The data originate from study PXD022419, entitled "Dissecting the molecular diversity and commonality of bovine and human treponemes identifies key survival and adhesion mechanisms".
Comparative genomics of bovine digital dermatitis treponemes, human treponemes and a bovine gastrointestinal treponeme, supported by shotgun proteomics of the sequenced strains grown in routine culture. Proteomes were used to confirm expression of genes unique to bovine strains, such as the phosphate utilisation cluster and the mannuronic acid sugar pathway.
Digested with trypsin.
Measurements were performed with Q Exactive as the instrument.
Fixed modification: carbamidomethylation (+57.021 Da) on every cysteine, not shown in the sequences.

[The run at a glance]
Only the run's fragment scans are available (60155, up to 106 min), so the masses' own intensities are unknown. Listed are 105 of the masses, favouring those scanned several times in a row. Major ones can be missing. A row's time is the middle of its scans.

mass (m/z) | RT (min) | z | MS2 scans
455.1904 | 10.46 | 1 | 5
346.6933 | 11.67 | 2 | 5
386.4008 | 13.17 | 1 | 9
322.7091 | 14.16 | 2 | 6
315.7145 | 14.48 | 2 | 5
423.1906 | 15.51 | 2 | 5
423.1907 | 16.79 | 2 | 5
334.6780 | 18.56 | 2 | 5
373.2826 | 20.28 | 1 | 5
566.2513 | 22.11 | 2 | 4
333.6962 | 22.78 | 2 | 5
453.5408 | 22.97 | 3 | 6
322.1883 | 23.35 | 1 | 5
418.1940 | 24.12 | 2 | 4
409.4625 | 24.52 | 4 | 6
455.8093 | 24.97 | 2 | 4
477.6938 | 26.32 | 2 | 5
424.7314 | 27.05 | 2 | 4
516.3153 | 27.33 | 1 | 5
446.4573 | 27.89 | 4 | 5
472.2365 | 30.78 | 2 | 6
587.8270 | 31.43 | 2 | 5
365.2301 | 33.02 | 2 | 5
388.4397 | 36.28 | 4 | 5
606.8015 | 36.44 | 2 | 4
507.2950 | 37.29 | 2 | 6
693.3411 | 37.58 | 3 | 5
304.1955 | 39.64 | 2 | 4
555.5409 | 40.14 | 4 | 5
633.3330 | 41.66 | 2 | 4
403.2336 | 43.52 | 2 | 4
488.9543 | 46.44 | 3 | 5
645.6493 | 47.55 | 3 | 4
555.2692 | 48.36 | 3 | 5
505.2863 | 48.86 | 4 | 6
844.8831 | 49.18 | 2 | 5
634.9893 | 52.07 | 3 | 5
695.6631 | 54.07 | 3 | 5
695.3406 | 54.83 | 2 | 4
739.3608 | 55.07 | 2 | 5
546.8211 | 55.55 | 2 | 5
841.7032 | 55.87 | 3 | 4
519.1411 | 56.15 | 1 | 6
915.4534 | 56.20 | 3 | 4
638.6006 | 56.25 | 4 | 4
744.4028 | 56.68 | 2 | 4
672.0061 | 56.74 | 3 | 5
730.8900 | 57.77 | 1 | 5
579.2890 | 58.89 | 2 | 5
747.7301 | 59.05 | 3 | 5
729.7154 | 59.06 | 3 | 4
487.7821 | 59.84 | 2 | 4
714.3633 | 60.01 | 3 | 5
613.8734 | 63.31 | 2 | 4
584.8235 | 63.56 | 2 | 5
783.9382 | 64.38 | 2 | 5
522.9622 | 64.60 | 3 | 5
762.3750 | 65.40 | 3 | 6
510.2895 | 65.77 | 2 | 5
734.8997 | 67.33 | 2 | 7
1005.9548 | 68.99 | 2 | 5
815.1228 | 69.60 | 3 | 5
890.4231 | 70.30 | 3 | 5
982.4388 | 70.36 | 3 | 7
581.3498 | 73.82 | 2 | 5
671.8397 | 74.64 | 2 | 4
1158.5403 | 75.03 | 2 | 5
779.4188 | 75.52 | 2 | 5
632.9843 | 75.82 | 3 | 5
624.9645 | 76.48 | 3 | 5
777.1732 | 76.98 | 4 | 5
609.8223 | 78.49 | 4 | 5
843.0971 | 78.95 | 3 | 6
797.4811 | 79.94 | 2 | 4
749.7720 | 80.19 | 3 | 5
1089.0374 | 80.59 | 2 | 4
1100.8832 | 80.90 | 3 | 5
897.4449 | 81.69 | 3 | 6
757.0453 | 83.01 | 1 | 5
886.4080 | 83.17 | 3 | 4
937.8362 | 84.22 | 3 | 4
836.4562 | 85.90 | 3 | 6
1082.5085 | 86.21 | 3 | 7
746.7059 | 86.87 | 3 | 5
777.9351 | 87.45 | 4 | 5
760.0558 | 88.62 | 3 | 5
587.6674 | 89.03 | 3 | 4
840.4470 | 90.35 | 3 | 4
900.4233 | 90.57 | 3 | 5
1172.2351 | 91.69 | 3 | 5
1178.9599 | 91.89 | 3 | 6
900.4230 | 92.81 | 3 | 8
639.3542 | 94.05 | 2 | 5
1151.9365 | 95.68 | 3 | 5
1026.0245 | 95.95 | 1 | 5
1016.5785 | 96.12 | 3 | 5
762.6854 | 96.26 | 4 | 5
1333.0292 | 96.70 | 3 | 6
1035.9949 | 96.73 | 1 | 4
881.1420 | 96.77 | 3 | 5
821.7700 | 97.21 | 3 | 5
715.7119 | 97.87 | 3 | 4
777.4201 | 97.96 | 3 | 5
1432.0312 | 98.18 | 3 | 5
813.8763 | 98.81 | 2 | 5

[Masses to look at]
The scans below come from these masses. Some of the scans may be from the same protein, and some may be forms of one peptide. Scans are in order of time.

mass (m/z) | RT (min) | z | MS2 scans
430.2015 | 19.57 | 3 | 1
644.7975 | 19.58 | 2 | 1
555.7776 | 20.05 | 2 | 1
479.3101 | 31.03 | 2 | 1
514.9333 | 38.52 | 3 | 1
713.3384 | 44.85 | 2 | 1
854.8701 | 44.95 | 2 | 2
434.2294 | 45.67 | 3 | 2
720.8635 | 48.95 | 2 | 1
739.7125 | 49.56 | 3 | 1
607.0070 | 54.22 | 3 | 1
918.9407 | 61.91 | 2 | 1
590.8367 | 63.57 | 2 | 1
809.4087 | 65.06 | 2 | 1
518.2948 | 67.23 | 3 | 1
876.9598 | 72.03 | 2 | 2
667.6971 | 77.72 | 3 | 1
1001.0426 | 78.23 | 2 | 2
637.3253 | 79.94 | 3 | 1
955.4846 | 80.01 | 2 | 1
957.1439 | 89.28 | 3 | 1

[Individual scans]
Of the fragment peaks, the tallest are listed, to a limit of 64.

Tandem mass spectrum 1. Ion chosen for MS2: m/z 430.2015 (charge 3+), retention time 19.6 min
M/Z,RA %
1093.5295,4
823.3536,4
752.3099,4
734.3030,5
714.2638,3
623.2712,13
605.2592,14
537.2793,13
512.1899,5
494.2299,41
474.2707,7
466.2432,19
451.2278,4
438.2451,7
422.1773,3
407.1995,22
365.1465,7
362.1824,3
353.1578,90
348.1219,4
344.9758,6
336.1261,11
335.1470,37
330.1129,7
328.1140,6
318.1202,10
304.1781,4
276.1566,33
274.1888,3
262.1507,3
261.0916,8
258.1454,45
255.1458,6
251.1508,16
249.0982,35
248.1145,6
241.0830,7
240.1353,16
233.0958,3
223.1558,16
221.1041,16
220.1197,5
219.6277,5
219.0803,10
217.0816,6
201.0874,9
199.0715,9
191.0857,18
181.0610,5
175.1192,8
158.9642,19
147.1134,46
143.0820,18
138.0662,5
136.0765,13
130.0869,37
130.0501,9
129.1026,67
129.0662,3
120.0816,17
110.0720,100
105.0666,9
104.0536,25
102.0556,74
Sequence: SQHIAEESMEK
Probability: 0.99
Protein: Long-chain fatty acid--CoA ligase (FUT82_13610, A0AAE6IV50, Treponema phagedenis)
Annotation: 147.11 = y(1)+ +K | 276.16 = y(2)+ +E | 407.20 = y(3)+ +M | 494.23 = y(4)+ +S | 623.27 = y(5)+ +E | 752.31 = y(6)+ +E | 823.35 = y(7)+ +A | 353.16 = b(3)+ +SQH | 466.24 = b(4)+ +I | 537.28 = b(5)+ +A | 129.10 = y(1)-H2O+ | 130.09 = y(1)-NH3+ | 258.15 = y(2)-H2O+ | 605.26 = y(5)-H2O+ | 734.30 = y(6)-H2O+ | 199.07 = b(2)-NH3+ | 335.15 = b(3)-H2O+ | 438.25 = a(4)+ | 191.09 = internal SM-CO | 201.09 = internal AE | 217.08 = internal ES | 219.08 = internal SM | 223.16 = internal HI-CO | 233.10 = internal ME-CO | 251.15 = internal HI | 261.09 = internal ME | 330.11 = internal ESM-H2O | 348.12 = internal ESM | 102.06 = imm E | 104.05 = imm M | 110.07 = imm H

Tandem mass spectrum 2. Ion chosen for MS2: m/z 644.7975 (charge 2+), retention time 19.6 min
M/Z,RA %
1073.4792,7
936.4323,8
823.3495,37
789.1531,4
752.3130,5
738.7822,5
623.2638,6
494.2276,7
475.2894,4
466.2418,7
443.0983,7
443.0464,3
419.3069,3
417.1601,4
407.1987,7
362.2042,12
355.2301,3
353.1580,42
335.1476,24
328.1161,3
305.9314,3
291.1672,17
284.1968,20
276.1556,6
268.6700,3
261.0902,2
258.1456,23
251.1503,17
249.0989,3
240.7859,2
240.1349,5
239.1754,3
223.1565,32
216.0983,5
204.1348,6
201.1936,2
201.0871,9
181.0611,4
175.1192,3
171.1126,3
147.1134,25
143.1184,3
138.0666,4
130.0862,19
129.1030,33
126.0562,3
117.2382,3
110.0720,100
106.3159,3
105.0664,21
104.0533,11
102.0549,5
The same neutral mass as scan 1, at another charge and at about the same time. The peaks in common include scan 1's b(4)+, y(1)+, y(2)+, y(3)+, y(4)+, y(5)+, y(6)+ and y(7)+.
Sequence: SQHIAEESMEK
Probability: 0.99
Protein: Long-chain fatty acid--CoA ligase (FUT82_13610, A0AAE6IV50, Treponema phagedenis)
Annotation: 147.11 = y(1)+ +K | 276.16 = y(2)+ +E | 407.20 = y(3)+ +M | 494.23 = y(4)+ +S | 623.26 = y(5)+ +E | 752.31 = y(6)+ +E | 823.35 = y(7)+ +A | 936.43 = y(8)+ +I | 1073.48 = y(9)+ +H | 216.10 = b(2)+ +SQ | 353.16 = b(3)+ +H | 466.24 = b(4)+ +I | 129.10 = y(1)-H2O+ | 130.09 = y(1)-NH3+ | 258.15 = y(2)-H2O+ | 335.15 = b(3)-H2O+ | 201.09 = internal AE | 223.16 = internal HI-CO | 251.15 = internal HI | 261.09 = internal ME | 417.16 = internal AEES | 102.05 = imm E | 104.05 = imm M | 110.07 = imm H

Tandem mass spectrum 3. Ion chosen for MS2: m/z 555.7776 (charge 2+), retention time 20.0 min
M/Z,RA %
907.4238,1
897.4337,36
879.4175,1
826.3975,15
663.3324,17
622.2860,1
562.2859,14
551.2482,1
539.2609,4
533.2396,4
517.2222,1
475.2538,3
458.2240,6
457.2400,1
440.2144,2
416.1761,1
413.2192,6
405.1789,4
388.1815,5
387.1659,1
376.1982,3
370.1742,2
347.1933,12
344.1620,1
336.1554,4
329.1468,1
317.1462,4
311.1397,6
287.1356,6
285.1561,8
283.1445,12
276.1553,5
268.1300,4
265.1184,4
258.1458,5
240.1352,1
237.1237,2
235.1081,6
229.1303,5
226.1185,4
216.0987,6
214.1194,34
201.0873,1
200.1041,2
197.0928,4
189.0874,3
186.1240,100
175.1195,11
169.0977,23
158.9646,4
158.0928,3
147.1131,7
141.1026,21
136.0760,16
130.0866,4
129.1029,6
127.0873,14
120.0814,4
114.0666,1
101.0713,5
Sequence: NVAYTSQAEK
Probability: 0.99
Protein: Long-chain fatty acid--CoA ligase (FUT82_13610, A0AAE6IV50, Treponema phagedenis)
Annotation: 147.11 = y(1)+ +K | 276.16 = y(2)+ +E | 347.19 = y(3)+ +A | 475.25 = y(4)+ +Q | 562.29 = y(5)+ +S | 663.33 = y(6)+ +T | 826.40 = y(7)+ +Y | 897.43 = y(8)+ +A | 214.12 = b(2)+ +NV | 285.16 = b(3)+ +A | 129.10 = y(1)-H2O+ | 130.09 = y(1)-NH3+ | 258.15 = y(2)-H2O+ | 457.24 = y(4)-H2O+ | 458.22 = y(4)-NH3+ | 879.42 = y(8)-H2O+ | 440.21 = y(8)-H2O++ | 197.09 = b(2)-NH3+ | 268.13 = b(3)-NH3+ | 186.12 = a(2)+ | 189.09 = internal TS | 200.10 = internal QA | 201.09 = internal AE | 216.10 = internal SQ | 235.11 = internal AY | 237.12 = internal YT-CO | 265.12 = internal YT | 287.14 = internal SQA | 317.15 = internal TSQ | 329.15 = internal QAE | 336.16 = internal AYT | 388.18 = internal TSQA | 416.18 = internal SQAE | 101.07 = imm Q | 136.08 = imm Y

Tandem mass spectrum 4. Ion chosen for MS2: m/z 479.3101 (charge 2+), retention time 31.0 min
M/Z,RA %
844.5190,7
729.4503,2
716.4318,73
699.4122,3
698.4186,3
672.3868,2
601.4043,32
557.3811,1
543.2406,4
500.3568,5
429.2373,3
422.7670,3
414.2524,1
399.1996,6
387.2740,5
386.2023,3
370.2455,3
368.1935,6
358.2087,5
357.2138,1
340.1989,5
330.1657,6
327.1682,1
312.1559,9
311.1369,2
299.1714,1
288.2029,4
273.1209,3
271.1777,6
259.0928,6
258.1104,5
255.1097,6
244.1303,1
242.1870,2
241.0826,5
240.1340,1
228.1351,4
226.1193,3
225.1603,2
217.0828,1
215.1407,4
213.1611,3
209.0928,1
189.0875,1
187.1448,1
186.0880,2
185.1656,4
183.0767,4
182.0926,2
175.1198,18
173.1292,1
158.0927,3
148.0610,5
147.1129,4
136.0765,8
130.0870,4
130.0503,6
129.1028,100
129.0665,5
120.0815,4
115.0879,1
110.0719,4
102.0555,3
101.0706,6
Sequence: LKDTIVLR
Probability: 0.95
Protein: Long-chain fatty acid--CoA ligase (FUT82_13610, A0AAE6IV50, Treponema phagedenis)
Annotation: 175.12 = y(1)+ +R | 288.20 = y(2)+ +L | 387.27 = y(3)+ +V | 500.36 = y(4)+ +I | 601.40 = y(5)+ +T | 716.43 = y(6)+ +D | 844.52 = y(7)+ +K | 422.77 = y(7)++ | 242.19 = b(2)+ +LK | 357.21 = b(3)+ +D | 158.09 = y(1)-NH3+ | 271.18 = y(2)-NH3+ | 370.25 = y(3)-NH3+ | 698.42 = y(6)-H2O+ | 414.25 = y(7)-NH3++ | 225.16 = b(2)-NH3+ | 312.16 = internal DTI-H2O | 330.17 = internal DTI | 429.24 = internal DTIV

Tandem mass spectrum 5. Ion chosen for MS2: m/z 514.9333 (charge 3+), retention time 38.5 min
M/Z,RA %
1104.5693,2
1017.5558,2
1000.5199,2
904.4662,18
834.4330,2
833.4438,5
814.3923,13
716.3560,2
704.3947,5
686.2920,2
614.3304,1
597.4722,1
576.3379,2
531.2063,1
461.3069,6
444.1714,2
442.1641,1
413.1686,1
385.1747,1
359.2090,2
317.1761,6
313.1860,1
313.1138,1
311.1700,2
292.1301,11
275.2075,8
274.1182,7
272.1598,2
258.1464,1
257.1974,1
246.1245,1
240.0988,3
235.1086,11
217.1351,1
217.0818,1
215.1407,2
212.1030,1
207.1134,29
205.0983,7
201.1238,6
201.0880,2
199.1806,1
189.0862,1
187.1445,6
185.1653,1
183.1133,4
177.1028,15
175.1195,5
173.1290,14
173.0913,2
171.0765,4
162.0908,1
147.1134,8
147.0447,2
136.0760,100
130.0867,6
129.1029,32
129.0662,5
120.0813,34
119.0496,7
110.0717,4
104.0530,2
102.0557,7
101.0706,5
Sequence: YAGFSLAEQDSVKK
Probability: 0.99
Protein: tRNA ligases class II (D, K and N) (TPHV1_80095, A0A0B7H0C6, Treponema phagedenis)
Annotation: 147.11 = y(1)+ +K | 275.21 = y(2)+ +K | 461.31 = y(4)+ +SV | 576.34 = y(5)+ +D | 704.39 = y(6)+ +Q | 833.44 = y(7)+ +E | 904.47 = y(8)+ +A | 1017.56 = y(9)+ +L | 235.11 = b(2)+ +YA | 292.13 = b(3)+ +G | 129.10 = y(1)-H2O+ | 130.09 = y(1)-NH3+ | 257.20 = y(2)-H2O+ | 1000.52 = y(9)-NH3+ | 274.12 = b(3)-H2O+ | 207.11 = a(2)+ | 129.07 = internal AG | 173.09 = internal AE-CO | 173.13 = internal SL-CO | 177.10 = internal GF-CO | 183.11 = internal SL-H2O | 201.09 = internal AE | 201.12 = internal SL | 205.10 = internal GF | 272.16 = internal SLA | 444.17 = internal AEQD | 101.07 = imm Q | 102.06 = imm E | 120.08 = imm F | 136.08 = imm Y

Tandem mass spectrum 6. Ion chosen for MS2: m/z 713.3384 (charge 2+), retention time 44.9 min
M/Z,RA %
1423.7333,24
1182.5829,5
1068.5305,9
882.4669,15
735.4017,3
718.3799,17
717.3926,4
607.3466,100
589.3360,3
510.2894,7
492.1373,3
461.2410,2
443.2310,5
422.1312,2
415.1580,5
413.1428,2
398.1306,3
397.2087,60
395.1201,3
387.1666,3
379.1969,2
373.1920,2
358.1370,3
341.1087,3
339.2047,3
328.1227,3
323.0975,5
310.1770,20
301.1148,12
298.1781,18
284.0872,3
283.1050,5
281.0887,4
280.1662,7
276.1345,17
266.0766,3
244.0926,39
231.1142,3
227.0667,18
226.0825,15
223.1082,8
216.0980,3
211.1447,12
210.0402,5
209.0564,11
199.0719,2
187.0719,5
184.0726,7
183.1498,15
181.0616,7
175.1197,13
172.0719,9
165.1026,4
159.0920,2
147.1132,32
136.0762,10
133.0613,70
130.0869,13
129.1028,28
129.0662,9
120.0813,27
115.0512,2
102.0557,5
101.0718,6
Sequence: DQNGEFQPISYK
Probability: 0.99
Protein: Long-chain fatty acid--CoA ligase (FUT82_13610, A0AAE6IV50, Treponema phagedenis)
Annotation: 147.11 = y(1)+ +K | 310.18 = y(2)+ +Y | 397.21 = y(3)+ +S | 510.29 = y(4)+ +I | 607.35 = y(5)+ +P | 735.40 = y(6)+ +Q | 882.47 = y(7)+ +F | 1068.53 = y(9)+ +GE | 1182.58 = y(10)+ +N | 244.09 = b(2)+ +DQ | 358.14 = b(3)+ +N | 415.16 = b(4)+ +G | 129.10 = y(1)-H2O+ | 130.09 = y(1)-NH3+ | 379.20 = y(3)-H2O+ | 589.34 = y(5)-H2O+ | 717.39 = y(6)-H2O+ | 718.38 = y(6)-NH3+ | 226.08 = b(2)-H2O+ | 227.07 = b(2)-NH3+ | 341.11 = b(3)-NH3+ | 398.13 = b(4)-NH3+ | 216.10 = a(2)+ | 172.07 = internal NG | 183.15 = internal PI-CO | 187.07 = internal GE | 211.14 = internal PI | 276.13 = internal FQ | 280.17 = internal PIS-H2O | 283.11 = internal NGE-H2O | 298.18 = internal PIS | 301.11 = internal NGE | 339.20 = internal QPI | 461.24 = internal PISY | 101.07 = imm Q | 102.06 = imm E | 120.08 = imm F | 136.08 = imm Y

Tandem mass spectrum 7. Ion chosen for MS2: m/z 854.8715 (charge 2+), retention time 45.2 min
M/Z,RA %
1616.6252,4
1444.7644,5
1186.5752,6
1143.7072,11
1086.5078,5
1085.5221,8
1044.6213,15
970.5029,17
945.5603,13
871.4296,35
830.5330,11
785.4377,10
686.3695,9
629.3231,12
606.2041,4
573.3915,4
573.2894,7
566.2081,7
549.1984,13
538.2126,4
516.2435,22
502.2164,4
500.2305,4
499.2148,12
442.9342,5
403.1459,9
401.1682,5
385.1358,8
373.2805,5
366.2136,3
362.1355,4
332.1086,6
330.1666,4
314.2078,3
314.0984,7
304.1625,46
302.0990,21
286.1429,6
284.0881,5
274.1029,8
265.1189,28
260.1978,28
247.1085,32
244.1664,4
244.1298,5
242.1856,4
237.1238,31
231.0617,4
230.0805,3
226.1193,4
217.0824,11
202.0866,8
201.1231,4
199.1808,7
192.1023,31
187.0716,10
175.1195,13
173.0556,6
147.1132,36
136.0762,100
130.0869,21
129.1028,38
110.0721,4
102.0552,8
Sequence: unknown

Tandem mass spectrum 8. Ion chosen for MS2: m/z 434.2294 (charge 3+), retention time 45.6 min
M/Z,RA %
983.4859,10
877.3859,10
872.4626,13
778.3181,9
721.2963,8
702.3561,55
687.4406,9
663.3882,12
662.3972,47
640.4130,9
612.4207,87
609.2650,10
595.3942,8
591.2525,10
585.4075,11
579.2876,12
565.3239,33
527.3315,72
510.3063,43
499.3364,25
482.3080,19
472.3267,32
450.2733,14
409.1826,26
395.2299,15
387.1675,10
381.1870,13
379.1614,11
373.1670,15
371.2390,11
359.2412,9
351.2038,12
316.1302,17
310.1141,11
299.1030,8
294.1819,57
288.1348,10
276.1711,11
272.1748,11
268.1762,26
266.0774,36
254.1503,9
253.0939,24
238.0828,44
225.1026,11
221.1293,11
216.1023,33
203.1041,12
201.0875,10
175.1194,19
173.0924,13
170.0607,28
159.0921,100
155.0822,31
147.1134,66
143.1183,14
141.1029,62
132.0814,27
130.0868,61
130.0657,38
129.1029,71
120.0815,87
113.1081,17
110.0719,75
Sequence: IWEAVHDGVFK
Probability: 0.99
Protein: Long-chain fatty acid--CoA ligase (FUT82_13610, A0AAE6IV50, Treponema phagedenis)
Annotation: 147.11 = y(1)+ +K | 294.18 = y(2)+ +F | 450.27 = y(4)+ +GV | 702.36 = y(6)+ +HD | 872.46 = y(8)+ +AV | 129.10 = y(1)-H2O+ | 130.09 = y(1)-NH3+ | 276.17 = y(2)-H2O+ | 983.49 = y(9)-H2O+ | 272.17 = a(2)+ | 310.11 = internal HDG | 387.17 = internal WEA | 409.18 = internal VHDG | 110.07 = imm H | 120.08 = imm F | 159.09 = imm W

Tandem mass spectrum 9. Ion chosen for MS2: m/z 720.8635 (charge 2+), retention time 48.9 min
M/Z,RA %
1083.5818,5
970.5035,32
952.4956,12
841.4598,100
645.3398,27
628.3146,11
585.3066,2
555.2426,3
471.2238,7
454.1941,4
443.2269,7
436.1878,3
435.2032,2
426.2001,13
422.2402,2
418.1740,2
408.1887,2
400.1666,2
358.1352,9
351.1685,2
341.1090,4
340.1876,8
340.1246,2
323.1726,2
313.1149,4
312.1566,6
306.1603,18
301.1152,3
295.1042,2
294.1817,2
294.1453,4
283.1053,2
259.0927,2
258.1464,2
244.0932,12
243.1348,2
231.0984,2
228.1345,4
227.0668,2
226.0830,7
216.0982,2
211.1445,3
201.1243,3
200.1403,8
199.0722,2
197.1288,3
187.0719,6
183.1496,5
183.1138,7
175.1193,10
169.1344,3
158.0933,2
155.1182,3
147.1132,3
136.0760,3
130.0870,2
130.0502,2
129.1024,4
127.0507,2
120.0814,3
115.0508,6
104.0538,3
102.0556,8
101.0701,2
Sequence: GGENIEPVPIEMR
Probability: 0.99
Protein: Long-chain fatty acid--CoA ligase (FUT82_13610, A0AAE6IV50, Treponema phagedenis)
Annotation: 175.12 = y(1)+ +R | 306.16 = y(2)+ +M | 435.20 = y(3)+ +E | 645.34 = y(5)+ +PI | 841.46 = y(7)+ +PV | 970.50 = y(8)+ +E | 1083.58 = y(9)+ +I | 115.05 = b(2)+ +GG | 244.09 = b(3)+ +E | 358.14 = b(4)+ +N | 471.22 = b(5)+ +I | 158.09 = y(1)-NH3+ | 418.17 = y(3)-NH3+ | 628.31 = y(5)-NH3+ | 952.50 = y(8)-H2O+ | 226.08 = b(3)-H2O+ | 340.12 = b(4)-H2O+ | 341.11 = b(4)-NH3+ | 454.19 = b(5)-NH3+ | 216.10 = a(3)+ | 443.23 = a(5)+ | 169.13 = internal PV-CO | 183.15 = internal PI-CO | 187.07 = internal GE | 197.13 = internal PV | 200.14 = internal NI-CO | 211.14 = internal PI | 228.13 = internal NI | 243.13 = internal IE | 283.11 = internal GEN-H2O | 294.18 = internal PVP | 301.12 = internal GEN | 340.19 = internal IEP | 102.06 = imm E | 104.05 = imm M

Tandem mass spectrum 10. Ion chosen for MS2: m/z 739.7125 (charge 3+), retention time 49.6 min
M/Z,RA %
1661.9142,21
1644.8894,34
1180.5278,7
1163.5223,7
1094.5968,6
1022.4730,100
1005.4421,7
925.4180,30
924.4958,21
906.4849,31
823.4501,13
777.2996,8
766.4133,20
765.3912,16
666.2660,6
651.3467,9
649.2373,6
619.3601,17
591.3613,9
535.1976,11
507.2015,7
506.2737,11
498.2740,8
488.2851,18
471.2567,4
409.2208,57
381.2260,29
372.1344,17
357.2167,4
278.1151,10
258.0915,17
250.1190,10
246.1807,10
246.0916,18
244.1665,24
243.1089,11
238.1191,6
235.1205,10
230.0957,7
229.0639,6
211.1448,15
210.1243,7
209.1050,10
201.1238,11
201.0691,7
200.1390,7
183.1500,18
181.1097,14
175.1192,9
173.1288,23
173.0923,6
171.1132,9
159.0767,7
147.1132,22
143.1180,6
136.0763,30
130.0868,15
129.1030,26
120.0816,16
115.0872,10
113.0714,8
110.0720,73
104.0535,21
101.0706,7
Sequence: SIAHPIFGTIGTPCNYNQVK
Probability: 0.99
Protein: Long-chain fatty acid--CoA ligase (FUT82_13610, A0AAE6IV50, Treponema phagedenis)
Annotation: 147.11 = y(1)+ +K | 246.18 = y(2)+ +V | 488.29 = y(4)+ +NQ | 651.35 = y(5)+ +Y | 765.39 = y(6)+ +N | 925.42 = y(7)+ +C | 1022.47 = y(8)+ +P | 1180.53 = y(10)+ +GT | 201.12 = b(2)+ +SI | 409.22 = b(4)+ +AH | 506.27 = b(5)+ +P | 619.36 = b(6)+ +I | 823.45 = b(8)+ +FG | 924.50 = b(9)+ +T | 1094.60 = b(11)+ +IG | 129.10 = y(1)-H2O+ | 130.09 = y(1)-NH3+ | 357.22 = y(3)-NH3+ | 471.26 = y(4)-NH3+ | 1005.44 = y(8)-NH3+ | 1163.52 = y(10)-NH3+ | 906.48 = b(9)-H2O+ | 173.13 = a(2)+ | 244.17 = a(3)+ | 381.23 = a(4)+ | 591.36 = a(6)+ | 143.12 = internal IG-CO | 159.08 = internal GT | 171.11 = internal IG | 181.11 = internal AH-CO | 183.15 = internal PI-CO | 209.11 = internal AH | 211.14 = internal PI | 230.10 = internal PC-CO | 235.12 = internal HP | 243.11 = internal NQ | 250.12 = internal NY-CO | 258.09 = internal PC | 278.12 = internal NY | 372.13 = internal PCN | 535.20 = internal PCNY | 649.24 = internal PCNYN | 777.30 = internal PCNYNQ | 101.07 = imm Q | 110.07 = imm H | 120.08 = imm F | 136.08 = imm Y

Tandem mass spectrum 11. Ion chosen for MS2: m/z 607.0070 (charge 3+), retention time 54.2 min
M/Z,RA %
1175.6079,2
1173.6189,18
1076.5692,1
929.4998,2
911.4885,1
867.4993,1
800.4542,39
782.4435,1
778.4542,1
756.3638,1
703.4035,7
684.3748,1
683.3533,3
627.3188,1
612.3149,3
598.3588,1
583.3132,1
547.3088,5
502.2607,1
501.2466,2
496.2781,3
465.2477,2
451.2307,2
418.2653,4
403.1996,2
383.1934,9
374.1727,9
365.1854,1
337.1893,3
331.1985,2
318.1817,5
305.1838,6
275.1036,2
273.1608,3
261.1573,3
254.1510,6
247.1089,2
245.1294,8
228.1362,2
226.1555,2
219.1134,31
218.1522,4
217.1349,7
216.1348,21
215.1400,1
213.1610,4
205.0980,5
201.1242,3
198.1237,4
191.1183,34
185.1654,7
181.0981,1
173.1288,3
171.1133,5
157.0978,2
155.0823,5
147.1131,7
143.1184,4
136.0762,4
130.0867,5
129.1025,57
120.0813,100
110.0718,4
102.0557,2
Sequence: FAVLSKPFEPGVELSAK
Probability: 0.99
Protein: Long-chain fatty acid--CoA ligase (FUT82_13610, A0AAE6IV50, Treponema phagedenis)
Annotation: 147.11 = y(1)+ +K | 218.15 = y(2)+ +A | 305.18 = y(3)+ +S | 418.27 = y(4)+ +L | 547.31 = y(5)+ +E | 703.40 = y(7)+ +GV | 800.45 = y(8)+ +P | 929.50 = y(9)+ +E | 465.25 = y(9)++ | 1076.57 = y(10)+ +F | 219.11 = b(2)+ +FA | 318.18 = b(3)+ +V | 1173.62 = b(11)+ | 129.10 = y(1)-H2O+ | 130.09 = y(1)-NH3+ | 201.12 = y(2)-NH3+ | 782.44 = y(8)-H2O+ | 911.49 = y(9)-H2O+ | 191.12 = a(2)+ | 143.12 = internal AV-CO | 155.08 = internal PG | 157.10 = internal GV | 171.11 = internal AV | 185.17 = internal VL-CO | 198.12 = internal SK-H2O | 213.16 = internal VL | 216.13 = internal SK | 217.13 = internal PF-CO | 226.16 = internal KP | 245.13 = internal PF | 254.15 = internal PGV | 374.17 = internal PFE | 383.19 = internal EPGV | 496.28 = internal PGVEL | 583.31 = internal PGVELS | 627.32 = internal PFEPGV | 102.06 = imm E | 120.08 = imm F

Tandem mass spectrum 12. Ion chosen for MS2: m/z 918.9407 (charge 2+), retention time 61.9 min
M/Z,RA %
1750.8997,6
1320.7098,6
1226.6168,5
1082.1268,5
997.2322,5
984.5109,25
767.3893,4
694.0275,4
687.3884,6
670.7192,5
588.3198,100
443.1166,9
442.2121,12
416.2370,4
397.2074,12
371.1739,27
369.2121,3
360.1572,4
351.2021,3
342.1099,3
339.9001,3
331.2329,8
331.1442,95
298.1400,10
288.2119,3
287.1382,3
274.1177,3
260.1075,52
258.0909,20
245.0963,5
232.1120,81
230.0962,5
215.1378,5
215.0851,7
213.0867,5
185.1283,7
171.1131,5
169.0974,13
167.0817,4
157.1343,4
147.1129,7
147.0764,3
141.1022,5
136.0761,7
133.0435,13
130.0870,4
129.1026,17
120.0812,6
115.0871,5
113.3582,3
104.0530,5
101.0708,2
Sequence: CVALMDYPAEVPCLAK
Probability: 0.90
Protein: tRNA ligases class II (D, K and N) (TPHV1_80095, A0A0B7H0C6, Treponema phagedenis)
Annotation: 147.11 = y(1)+ +K | 331.23 = y(3)+ +LA | 588.32 = y(5)+ +PC | 687.39 = y(6)+ +V | 984.51 = y(9)+ +PAE | 260.11 = b(2)+ +CV | 331.14 = b(3)+ +A | 129.10 = y(1)-H2O+ | 130.09 = y(1)-NH3+ | 133.04 = a(1)+ | 232.11 = a(2)+ | 141.10 = internal PA-CO | 157.13 = internal AL-CO | 169.10 = internal PA | 171.11 = internal VA | 185.13 = internal AL | 230.10 = internal PC-CO | 258.09 = internal PC | 298.14 = internal PAE | 360.16 = internal LMD | 371.17 = internal PCL | 397.21 = internal PAEV | 442.21 = internal PCLA | 104.05 = imm M | 136.08 = imm Y

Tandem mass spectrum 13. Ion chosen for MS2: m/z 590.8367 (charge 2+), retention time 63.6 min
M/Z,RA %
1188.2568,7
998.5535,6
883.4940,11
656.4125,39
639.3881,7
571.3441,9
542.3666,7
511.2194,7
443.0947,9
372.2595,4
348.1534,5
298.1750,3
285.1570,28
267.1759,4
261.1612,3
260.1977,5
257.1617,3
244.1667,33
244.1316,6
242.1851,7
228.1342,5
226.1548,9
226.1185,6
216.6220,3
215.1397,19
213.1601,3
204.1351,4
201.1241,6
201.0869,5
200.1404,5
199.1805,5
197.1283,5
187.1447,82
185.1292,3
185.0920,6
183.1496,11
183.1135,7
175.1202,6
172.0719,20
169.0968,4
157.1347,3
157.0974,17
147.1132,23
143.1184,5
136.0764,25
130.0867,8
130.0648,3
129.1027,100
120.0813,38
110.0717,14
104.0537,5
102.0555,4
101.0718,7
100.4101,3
Sequence: not identified
Part of the spectrum fits: TLDKLIENAINGIKPK (3+), giving 147.11 = y(1)+ | 215.14 = b(2)+ | 244.17 = y(2)+ | 372.26 = y(3)+ | 542.37 = y(5)+ | 571.34 = b(5)+ | 656.41 = y(6)+ | 998.55 = b(9)+

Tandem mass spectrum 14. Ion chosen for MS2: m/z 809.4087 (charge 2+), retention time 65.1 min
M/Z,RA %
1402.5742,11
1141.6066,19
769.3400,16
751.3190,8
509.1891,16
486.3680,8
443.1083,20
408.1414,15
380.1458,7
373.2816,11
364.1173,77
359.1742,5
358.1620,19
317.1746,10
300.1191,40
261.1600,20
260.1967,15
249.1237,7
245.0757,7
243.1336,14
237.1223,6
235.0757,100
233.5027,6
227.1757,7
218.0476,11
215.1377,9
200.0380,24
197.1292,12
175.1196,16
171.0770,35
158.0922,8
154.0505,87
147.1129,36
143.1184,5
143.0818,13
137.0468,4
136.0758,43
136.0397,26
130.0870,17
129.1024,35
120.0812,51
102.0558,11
Sequence: SM[+15.9949]EIFTYDEIILK
Probability: 0.99
Protein: Long-chain fatty acid--CoA ligase (FUT82_13610, A0AAE6IV50, Treponema phagedenis)
Annotation: 147.11 = y(1)+ +K | 260.20 = y(2)+ +L | 373.28 = y(3)+ +I | 486.37 = y(4)+ +I | 1141.61 = y(9)+ | 235.08 = b(2)+ +SM[+15.9949] | 364.12 = b(3)+ +E | 129.10 = y(1)-H2O+ | 130.09 = y(1)-NH3+ | 171.08 = b(2)-CH4SO+ | 300.12 = b(3)-CH4SO+ | 215.14 = internal EI-CO | 227.18 = internal II | 243.13 = internal EI | 245.08 = internal DE | 249.12 = internal FT | 261.16 = internal IF | 358.16 = internal DEI | 380.15 = internal TYD | 408.14 = internal YDE | 509.19 = internal TYDE | 102.06 = imm E | 120.08 = imm F | 136.08 = imm Y

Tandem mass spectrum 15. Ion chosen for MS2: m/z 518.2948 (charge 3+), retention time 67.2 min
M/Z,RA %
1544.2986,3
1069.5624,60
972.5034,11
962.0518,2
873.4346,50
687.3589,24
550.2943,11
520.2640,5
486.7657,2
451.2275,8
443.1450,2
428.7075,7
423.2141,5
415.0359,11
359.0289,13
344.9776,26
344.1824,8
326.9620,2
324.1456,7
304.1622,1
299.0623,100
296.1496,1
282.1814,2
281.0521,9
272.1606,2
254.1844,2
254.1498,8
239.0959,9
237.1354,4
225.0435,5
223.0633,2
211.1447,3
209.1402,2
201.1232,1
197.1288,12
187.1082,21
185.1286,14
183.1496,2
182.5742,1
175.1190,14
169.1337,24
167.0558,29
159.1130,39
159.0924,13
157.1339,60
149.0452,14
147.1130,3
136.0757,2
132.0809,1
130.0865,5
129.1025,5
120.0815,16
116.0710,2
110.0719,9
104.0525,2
Sequence: ALSVLPVWHVFER
Probability: 0.99
Protein: Long-chain fatty acid--CoA ligase (FUT82_13610, A0AAE6IV50, Treponema phagedenis)
Annotation: 175.12 = y(1)+ +R | 304.16 = y(2)+ +E | 451.23 = y(3)+ +F | 550.29 = y(4)+ +V | 687.36 = y(5)+ +H | 344.18 = y(5)++ | 873.43 = y(6)+ +W | 972.50 = y(7)+ +V | 1069.56 = y(8)+ +P | 185.13 = b(2)+ +AL | 272.16 = b(3)+ +S | 428.71 = y(6)-NH3++ | 254.15 = b(3)-H2O+ | 157.13 = a(2)+ | 159.11 = internal SV-CO | 169.13 = internal PV-CO | 183.15 = internal LP-CO | 187.11 = internal SV | 197.13 = internal PV | 201.12 = internal LS | 209.14 = internal HV-CO | 211.14 = internal LP | 237.14 = internal HV | 296.15 = internal WH-CO | 324.15 = internal WH | 423.21 = internal VWH | 520.26 = internal PVWH | 110.07 = imm H | 120.08 = imm F | 159.09 = imm W

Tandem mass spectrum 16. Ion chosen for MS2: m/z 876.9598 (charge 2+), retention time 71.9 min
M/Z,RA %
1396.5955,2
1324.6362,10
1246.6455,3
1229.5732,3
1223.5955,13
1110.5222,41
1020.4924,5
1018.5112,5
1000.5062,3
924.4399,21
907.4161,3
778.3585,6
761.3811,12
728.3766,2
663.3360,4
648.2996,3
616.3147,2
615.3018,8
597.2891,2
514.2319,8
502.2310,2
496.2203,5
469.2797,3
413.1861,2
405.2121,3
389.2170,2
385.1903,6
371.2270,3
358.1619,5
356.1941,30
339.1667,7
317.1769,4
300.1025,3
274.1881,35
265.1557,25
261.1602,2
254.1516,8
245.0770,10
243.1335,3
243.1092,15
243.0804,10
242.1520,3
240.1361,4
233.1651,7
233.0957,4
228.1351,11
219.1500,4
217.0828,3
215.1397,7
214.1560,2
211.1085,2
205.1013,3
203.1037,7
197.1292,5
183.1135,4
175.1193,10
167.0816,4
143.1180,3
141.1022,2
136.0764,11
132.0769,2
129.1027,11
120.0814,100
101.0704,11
Sequence: INQLYEKEIDELFV
Probability: 0.99
Protein: Long-chain fatty acid--CoA ligase (FUT82_13610, A0AAE6IV50, Treponema phagedenis)
Annotation: 265.16 = y(2)+ +FV | 228.14 = b(2)+ +IN | 356.19 = b(3)+ +Q | 469.28 = b(4)+ +L | 761.38 = b(6)+ +YE | 1018.51 = b(8)+ +KE | 1246.65 = b(10)+ +ID | 211.11 = b(2)-NH3+ | 339.17 = b(3)-NH3+ | 1000.51 = b(8)-H2O+ | 358.16 = internal EID | 405.21 = internal QLY | 101.07 = imm Q | 120.08 = imm F | 136.08 = imm Y

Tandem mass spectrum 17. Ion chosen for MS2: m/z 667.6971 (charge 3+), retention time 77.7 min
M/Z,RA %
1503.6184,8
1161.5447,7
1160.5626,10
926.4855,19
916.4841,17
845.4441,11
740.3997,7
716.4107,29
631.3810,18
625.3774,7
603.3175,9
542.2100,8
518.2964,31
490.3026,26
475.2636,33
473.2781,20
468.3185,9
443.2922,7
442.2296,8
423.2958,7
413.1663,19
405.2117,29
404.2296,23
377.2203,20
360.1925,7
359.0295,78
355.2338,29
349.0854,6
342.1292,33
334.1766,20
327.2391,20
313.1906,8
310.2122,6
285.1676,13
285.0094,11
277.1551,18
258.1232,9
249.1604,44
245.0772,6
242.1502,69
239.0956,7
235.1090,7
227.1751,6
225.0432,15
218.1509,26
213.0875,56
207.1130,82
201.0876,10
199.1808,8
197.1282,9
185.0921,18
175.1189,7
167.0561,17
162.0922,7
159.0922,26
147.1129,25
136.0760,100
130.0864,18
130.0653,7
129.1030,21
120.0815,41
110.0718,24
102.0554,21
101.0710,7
Sequence: YLGALILPDEAELQAWAK
Probability: 0.99
Protein: Long-chain fatty acid--CoA ligase (FUT82_13610, A0AAE6IV50, Treponema phagedenis)
Annotation: 147.11 = y(1)+ +K | 218.15 = y(2)+ +A | 404.23 = y(3)+ +W | 475.26 = y(4)+ +A | 603.32 = y(5)+ +Q | 716.41 = y(6)+ +L | 845.44 = y(7)+ +E | 916.48 = y(8)+ +A | 1160.56 = y(10)+ +DE | 277.16 = b(2)+ +YL | 334.18 = b(3)+ +G | 405.21 = b(4)+ +A | 518.30 = b(5)+ +L | 631.38 = b(6)+ +I | 129.10 = y(1)-H2O+ | 130.09 = y(1)-NH3+ | 249.16 = a(2)+ | 377.22 = a(4)+ | 490.30 = a(5)+ | 242.15 = internal LGA | 342.13 = internal PDE | 355.23 = internal LGAL | 413.17 = internal PDEA | 442.23 = internal AELQ | 542.21 = internal PDEAE | 101.07 = imm Q | 102.06 = imm E | 136.08 = imm Y | 159.09 = imm W

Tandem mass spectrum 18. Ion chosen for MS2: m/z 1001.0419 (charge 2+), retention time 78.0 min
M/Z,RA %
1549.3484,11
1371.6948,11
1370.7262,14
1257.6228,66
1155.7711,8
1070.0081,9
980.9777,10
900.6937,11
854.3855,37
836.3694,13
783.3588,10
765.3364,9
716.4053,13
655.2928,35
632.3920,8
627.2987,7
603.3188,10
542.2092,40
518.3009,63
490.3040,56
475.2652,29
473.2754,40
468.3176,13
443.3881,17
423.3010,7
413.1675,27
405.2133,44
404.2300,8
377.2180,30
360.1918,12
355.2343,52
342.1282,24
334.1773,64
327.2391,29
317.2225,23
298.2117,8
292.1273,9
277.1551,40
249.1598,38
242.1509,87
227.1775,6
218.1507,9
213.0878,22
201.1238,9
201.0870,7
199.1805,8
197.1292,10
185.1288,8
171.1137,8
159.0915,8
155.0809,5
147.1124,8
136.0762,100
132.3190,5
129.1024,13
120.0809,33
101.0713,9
Same neutral mass as scan 17, at another charge and at about the same time. Shared peaks include that scan's b(4)+, b(5)+, y(1)+, y(2)+, y(3)+, y(4)+, y(5)+ and y(6)+.
Sequence: YLGALILPDEAELQAWAK
Probability: 0.99
Protein: Long-chain fatty acid--CoA ligase (FUT82_13610, A0AAE6IV50, Treponema phagedenis)
Annotation: 147.11 = y(1)+ +K | 218.15 = y(2)+ +A | 404.23 = y(3)+ +W | 475.27 = y(4)+ +A | 603.32 = y(5)+ +Q | 716.41 = y(6)+ +L | 1257.62 = y(11)+ | 277.16 = b(2)+ +YL | 334.18 = b(3)+ +G | 405.21 = b(4)+ +A | 518.30 = b(5)+ +L | 129.10 = y(1)-H2O+ | 201.12 = y(2)-NH3+ | 249.16 = a(2)+ | 377.22 = a(4)+ | 490.30 = a(5)+ | 242.15 = internal LGA | 298.21 = internal ALI | 342.13 = internal PDE | 355.23 = internal LGAL | 413.17 = internal PDEA | 542.21 = internal PDEAE | 655.29 = internal PDEAEL | 101.07 = imm Q | 136.08 = imm Y | 159.09 = imm W

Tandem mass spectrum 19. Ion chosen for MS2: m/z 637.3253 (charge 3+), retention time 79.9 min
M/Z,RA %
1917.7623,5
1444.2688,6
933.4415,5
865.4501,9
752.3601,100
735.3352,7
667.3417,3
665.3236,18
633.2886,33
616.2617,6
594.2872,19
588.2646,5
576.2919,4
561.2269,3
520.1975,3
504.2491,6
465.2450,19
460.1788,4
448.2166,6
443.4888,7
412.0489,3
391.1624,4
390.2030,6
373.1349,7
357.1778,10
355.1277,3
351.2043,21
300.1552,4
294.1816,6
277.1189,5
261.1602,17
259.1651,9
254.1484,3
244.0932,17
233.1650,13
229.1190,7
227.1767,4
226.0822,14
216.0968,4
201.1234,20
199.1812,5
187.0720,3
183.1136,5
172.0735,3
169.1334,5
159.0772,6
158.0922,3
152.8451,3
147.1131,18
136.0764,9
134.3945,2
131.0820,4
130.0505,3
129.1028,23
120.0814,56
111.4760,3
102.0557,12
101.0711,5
Sequence: LFENEIADLISAENGFK
Probability: 0.99
Protein: Long-chain fatty acid--CoA ligase (FUT82_13610, A0AAE6IV50, Treponema phagedenis)
Annotation: 147.11 = y(1)+ +K | 294.18 = y(2)+ +F | 351.20 = y(3)+ +G | 465.25 = y(4)+ +N | 594.29 = y(5)+ +E | 665.32 = y(6)+ +A | 752.36 = y(7)+ +S | 865.45 = y(8)+ +I | 261.16 = b(2)+ +LF | 390.20 = b(3)+ +E | 504.25 = b(4)+ +N | 633.29 = b(5)+ +E | 129.10 = y(1)-H2O+ | 448.22 = y(4)-NH3+ | 735.34 = y(7)-NH3+ | 616.26 = b(5)-NH3+ | 233.17 = a(2)+ | 131.08 = internal SA-CO | 159.08 = internal SA | 172.07 = internal NG | 183.11 = internal IS-H2O | 187.07 = internal AD | 199.18 = internal LI-CO | 201.12 = internal IS | 216.10 = internal EN-CO | 226.08 = internal EN-H2O | 227.18 = internal LI | 229.12 = internal DL | 244.09 = internal EN | 277.12 = internal FE | 300.16 = internal IAD | 355.13 = internal ENE-H2O | 357.18 = internal NEI | 373.13 = internal ENE | 391.16 = internal FEN | 102.06 = imm E | 120.08 = imm F

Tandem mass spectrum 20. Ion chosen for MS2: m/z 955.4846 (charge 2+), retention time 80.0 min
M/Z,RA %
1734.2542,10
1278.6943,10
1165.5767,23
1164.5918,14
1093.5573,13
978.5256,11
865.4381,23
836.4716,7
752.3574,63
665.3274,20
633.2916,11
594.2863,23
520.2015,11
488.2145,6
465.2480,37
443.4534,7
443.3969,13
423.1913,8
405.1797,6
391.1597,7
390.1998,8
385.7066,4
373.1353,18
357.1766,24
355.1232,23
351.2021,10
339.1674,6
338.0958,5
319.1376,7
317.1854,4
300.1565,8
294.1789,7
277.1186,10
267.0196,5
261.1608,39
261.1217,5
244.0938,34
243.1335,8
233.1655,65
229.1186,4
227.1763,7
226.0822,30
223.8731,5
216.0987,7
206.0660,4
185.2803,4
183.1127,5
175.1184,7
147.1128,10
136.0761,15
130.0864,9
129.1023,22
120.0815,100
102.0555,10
Same neutral mass as scan 19, at another charge and at about the same time. Recurring here: scan 19's y(1)+, y(2)+, y(3)+, y(4)+, y(5)+, y(6)+, y(7)+ and y(8)+.
Sequence: LFENEIADLISAENGFK
Probability: 0.99
Protein: Long-chain fatty acid--CoA ligase (FUT82_13610, A0AAE6IV50, Treponema phagedenis)
Annotation: 147.11 = y(1)+ +K | 294.18 = y(2)+ +F | 351.20 = y(3)+ +G | 465.25 = y(4)+ +N | 594.29 = y(5)+ +E | 665.33 = y(6)+ +A | 752.36 = y(7)+ +S | 865.44 = y(8)+ +I | 978.53 = y(9)+ +L | 1093.56 = y(10)+ +D | 1164.59 = y(11)+ +A | 261.16 = b(2)+ +LF | 390.20 = b(3)+ +E | 633.29 = b(5)+ +NE | 129.10 = y(1)-H2O+ | 130.09 = y(1)-NH3+ | 233.17 = a(2)+ | 216.10 = internal EN-CO | 226.08 = internal EN-H2O | 227.18 = internal LI | 229.12 = internal DL | 243.13 = internal EI | 244.09 = internal EN | 277.12 = internal FE | 300.16 = internal IAD | 319.14 = internal NGF | 339.17 = internal NEI-H2O | 355.12 = internal ENE-H2O | 357.18 = internal NEI | 373.14 = internal ENE | 391.16 = internal FEN | 520.20 = internal FENE | 102.06 = imm E | 120.08 = imm F

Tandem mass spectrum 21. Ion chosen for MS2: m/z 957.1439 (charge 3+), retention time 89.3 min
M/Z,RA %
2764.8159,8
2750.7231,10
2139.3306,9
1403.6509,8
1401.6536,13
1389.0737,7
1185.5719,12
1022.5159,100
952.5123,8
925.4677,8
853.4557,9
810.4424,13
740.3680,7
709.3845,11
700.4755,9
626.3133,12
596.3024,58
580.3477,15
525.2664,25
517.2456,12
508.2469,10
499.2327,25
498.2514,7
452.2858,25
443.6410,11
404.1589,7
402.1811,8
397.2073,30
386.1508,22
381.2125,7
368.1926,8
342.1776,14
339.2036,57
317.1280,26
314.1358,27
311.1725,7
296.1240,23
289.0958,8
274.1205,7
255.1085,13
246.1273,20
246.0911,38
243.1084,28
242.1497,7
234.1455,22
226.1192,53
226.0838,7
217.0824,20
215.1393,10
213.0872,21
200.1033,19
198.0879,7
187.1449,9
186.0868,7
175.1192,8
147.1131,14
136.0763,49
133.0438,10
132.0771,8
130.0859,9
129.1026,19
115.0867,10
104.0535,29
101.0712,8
Sequence: MNASLPQLLQCIVSEYPDTIAQYSK
Probability: 0.99
Protein: Long-chain fatty acid--CoA ligase (FUT82_13610, A0AAE6IV50, Treponema phagedenis)
Annotation: 147.11 = y(1)+ +K | 234.15 = y(2)+ +S | 397.21 = y(3)+ +Y | 525.27 = y(4)+ +Q | 596.30 = y(5)+ +A | 709.38 = y(6)+ +I | 810.44 = y(7)+ +T | 925.47 = y(8)+ +D | 1022.52 = y(9)+ +P | 1185.57 = y(10)+ +Y | 1401.65 = y(12)+ +SE | 246.09 = b(2)+ +MN | 317.13 = b(3)+ +A | 404.16 = b(4)+ +S | 517.25 = b(5)+ +L | 129.10 = y(1)-H2O+ | 130.09 = y(1)-NH3+ | 508.25 = y(4)-NH3+ | 386.15 = b(4)-H2O+ | 499.23 = b(5)-H2O+ | 186.09 = internal NA | 187.14 = internal TI-CO | 200.10 = internal AQ | 213.09 = internal PD | 215.14 = internal TI | 217.08 = internal SE | 226.12 = internal PQ | 242.15 = internal QL | 246.13 = internal CI-CO | 274.12 = internal CI | 289.10 = internal QC | 296.12 = internal PDT-H2O | 314.14 = internal PDT | 339.20 = internal LPQ | 402.18 = internal LQC | 452.29 = internal LPQL | 580.35 = internal PQLLQ | 626.31 = internal PDTIAQ | 101.07 = imm Q | 104.05 = imm M | 133.04 = imm C(cam) | 136.08 = imm Y

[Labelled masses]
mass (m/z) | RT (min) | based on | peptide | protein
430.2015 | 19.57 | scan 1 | SQHIAEESMEK | Long-chain fatty acid--CoA ligase (A0AAE6IV50)
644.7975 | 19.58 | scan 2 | SQHIAEESMEK | Long-chain fatty acid--CoA ligase (A0AAE6IV50)
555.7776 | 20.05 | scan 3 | NVAYTSQAEK | Long-chain fatty acid--CoA ligase (A0AAE6IV50)
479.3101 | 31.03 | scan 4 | LKDTIVLR | Long-chain fatty acid--CoA ligase (A0AAE6IV50)
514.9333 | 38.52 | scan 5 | YAGFSLAEQDSVKK | tRNA ligases class II (D, K and N) (A0A0B7H0C6)
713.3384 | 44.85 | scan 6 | DQNGEFQPISYK | Long-chain fatty acid--CoA ligase (A0AAE6IV50)
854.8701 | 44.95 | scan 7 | unknown | -
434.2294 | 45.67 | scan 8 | IWEAVHDGVFK | Long-chain fatty acid--CoA ligase (A0AAE6IV50)
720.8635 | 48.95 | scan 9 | GGENIEPVPIEMR | Long-chain fatty acid--CoA ligase (A0AAE6IV50)
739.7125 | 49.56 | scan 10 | SIAHPIFGTIGTPCNYNQVK | Long-chain fatty acid--CoA ligase (A0AAE6IV50)
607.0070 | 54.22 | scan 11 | FAVLSKPFEPGVELSAK | Long-chain fatty acid--CoA ligase (A0AAE6IV50)
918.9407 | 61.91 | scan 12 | CVALMDYPAEVPCLAK | tRNA ligases class II (D, K and N) (A0A0B7H0C6)
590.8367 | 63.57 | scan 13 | unknown | -
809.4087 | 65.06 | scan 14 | SM[+15.9949]EIFTYDEIILK | Long-chain fatty acid--CoA ligase (A0AAE6IV50)
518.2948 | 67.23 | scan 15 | ALSVLPVWHVFER | Long-chain fatty acid--CoA ligase (A0AAE6IV50)
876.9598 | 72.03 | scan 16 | INQLYEKEIDELFV | Long-chain fatty acid--CoA ligase (A0AAE6IV50)
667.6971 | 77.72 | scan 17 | YLGALILPDEAELQAWAK | Long-chain fatty acid--CoA ligase (A0AAE6IV50)
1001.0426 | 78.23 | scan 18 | YLGALILPDEAELQAWAK | Long-chain fatty acid--CoA ligase (A0AAE6IV50)
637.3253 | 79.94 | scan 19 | LFENEIADLISAENGFK | Long-chain fatty acid--CoA ligase (A0AAE6IV50)
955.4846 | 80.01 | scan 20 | LFENEIADLISAENGFK | Long-chain fatty acid--CoA ligase (A0AAE6IV50)
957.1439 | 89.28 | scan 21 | MNASLPQLLQCIVSEYPDTIAQYSK | Long-chain fatty acid--CoA ligase (A0AAE6IV50)

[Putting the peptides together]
- Scans 1, 2, 3, 4, 6, 8, 9, 10, 11, 14, 15, 16, 17, 18, 19, 20 and 21: 14 peptides of Long-chain fatty acid--CoA ligase (FUT82_13610, A0AAE6IV50, Treponema phagedenis). These scans cover residues 1-37, 159-171, 237-249, 290-300, 333-342, 421-440, 505-525, 544-572, 582-598, 606-622 and 630-643 of its 643 residues.
- Scans 5 and 12: 2 peptides of tRNA ligases class II (D, K and N) (TPHV1_80095, A0A0B7H0C6, Treponema phagedenis). These scans cover residues 205-218 and 260-275 of its 380 residues.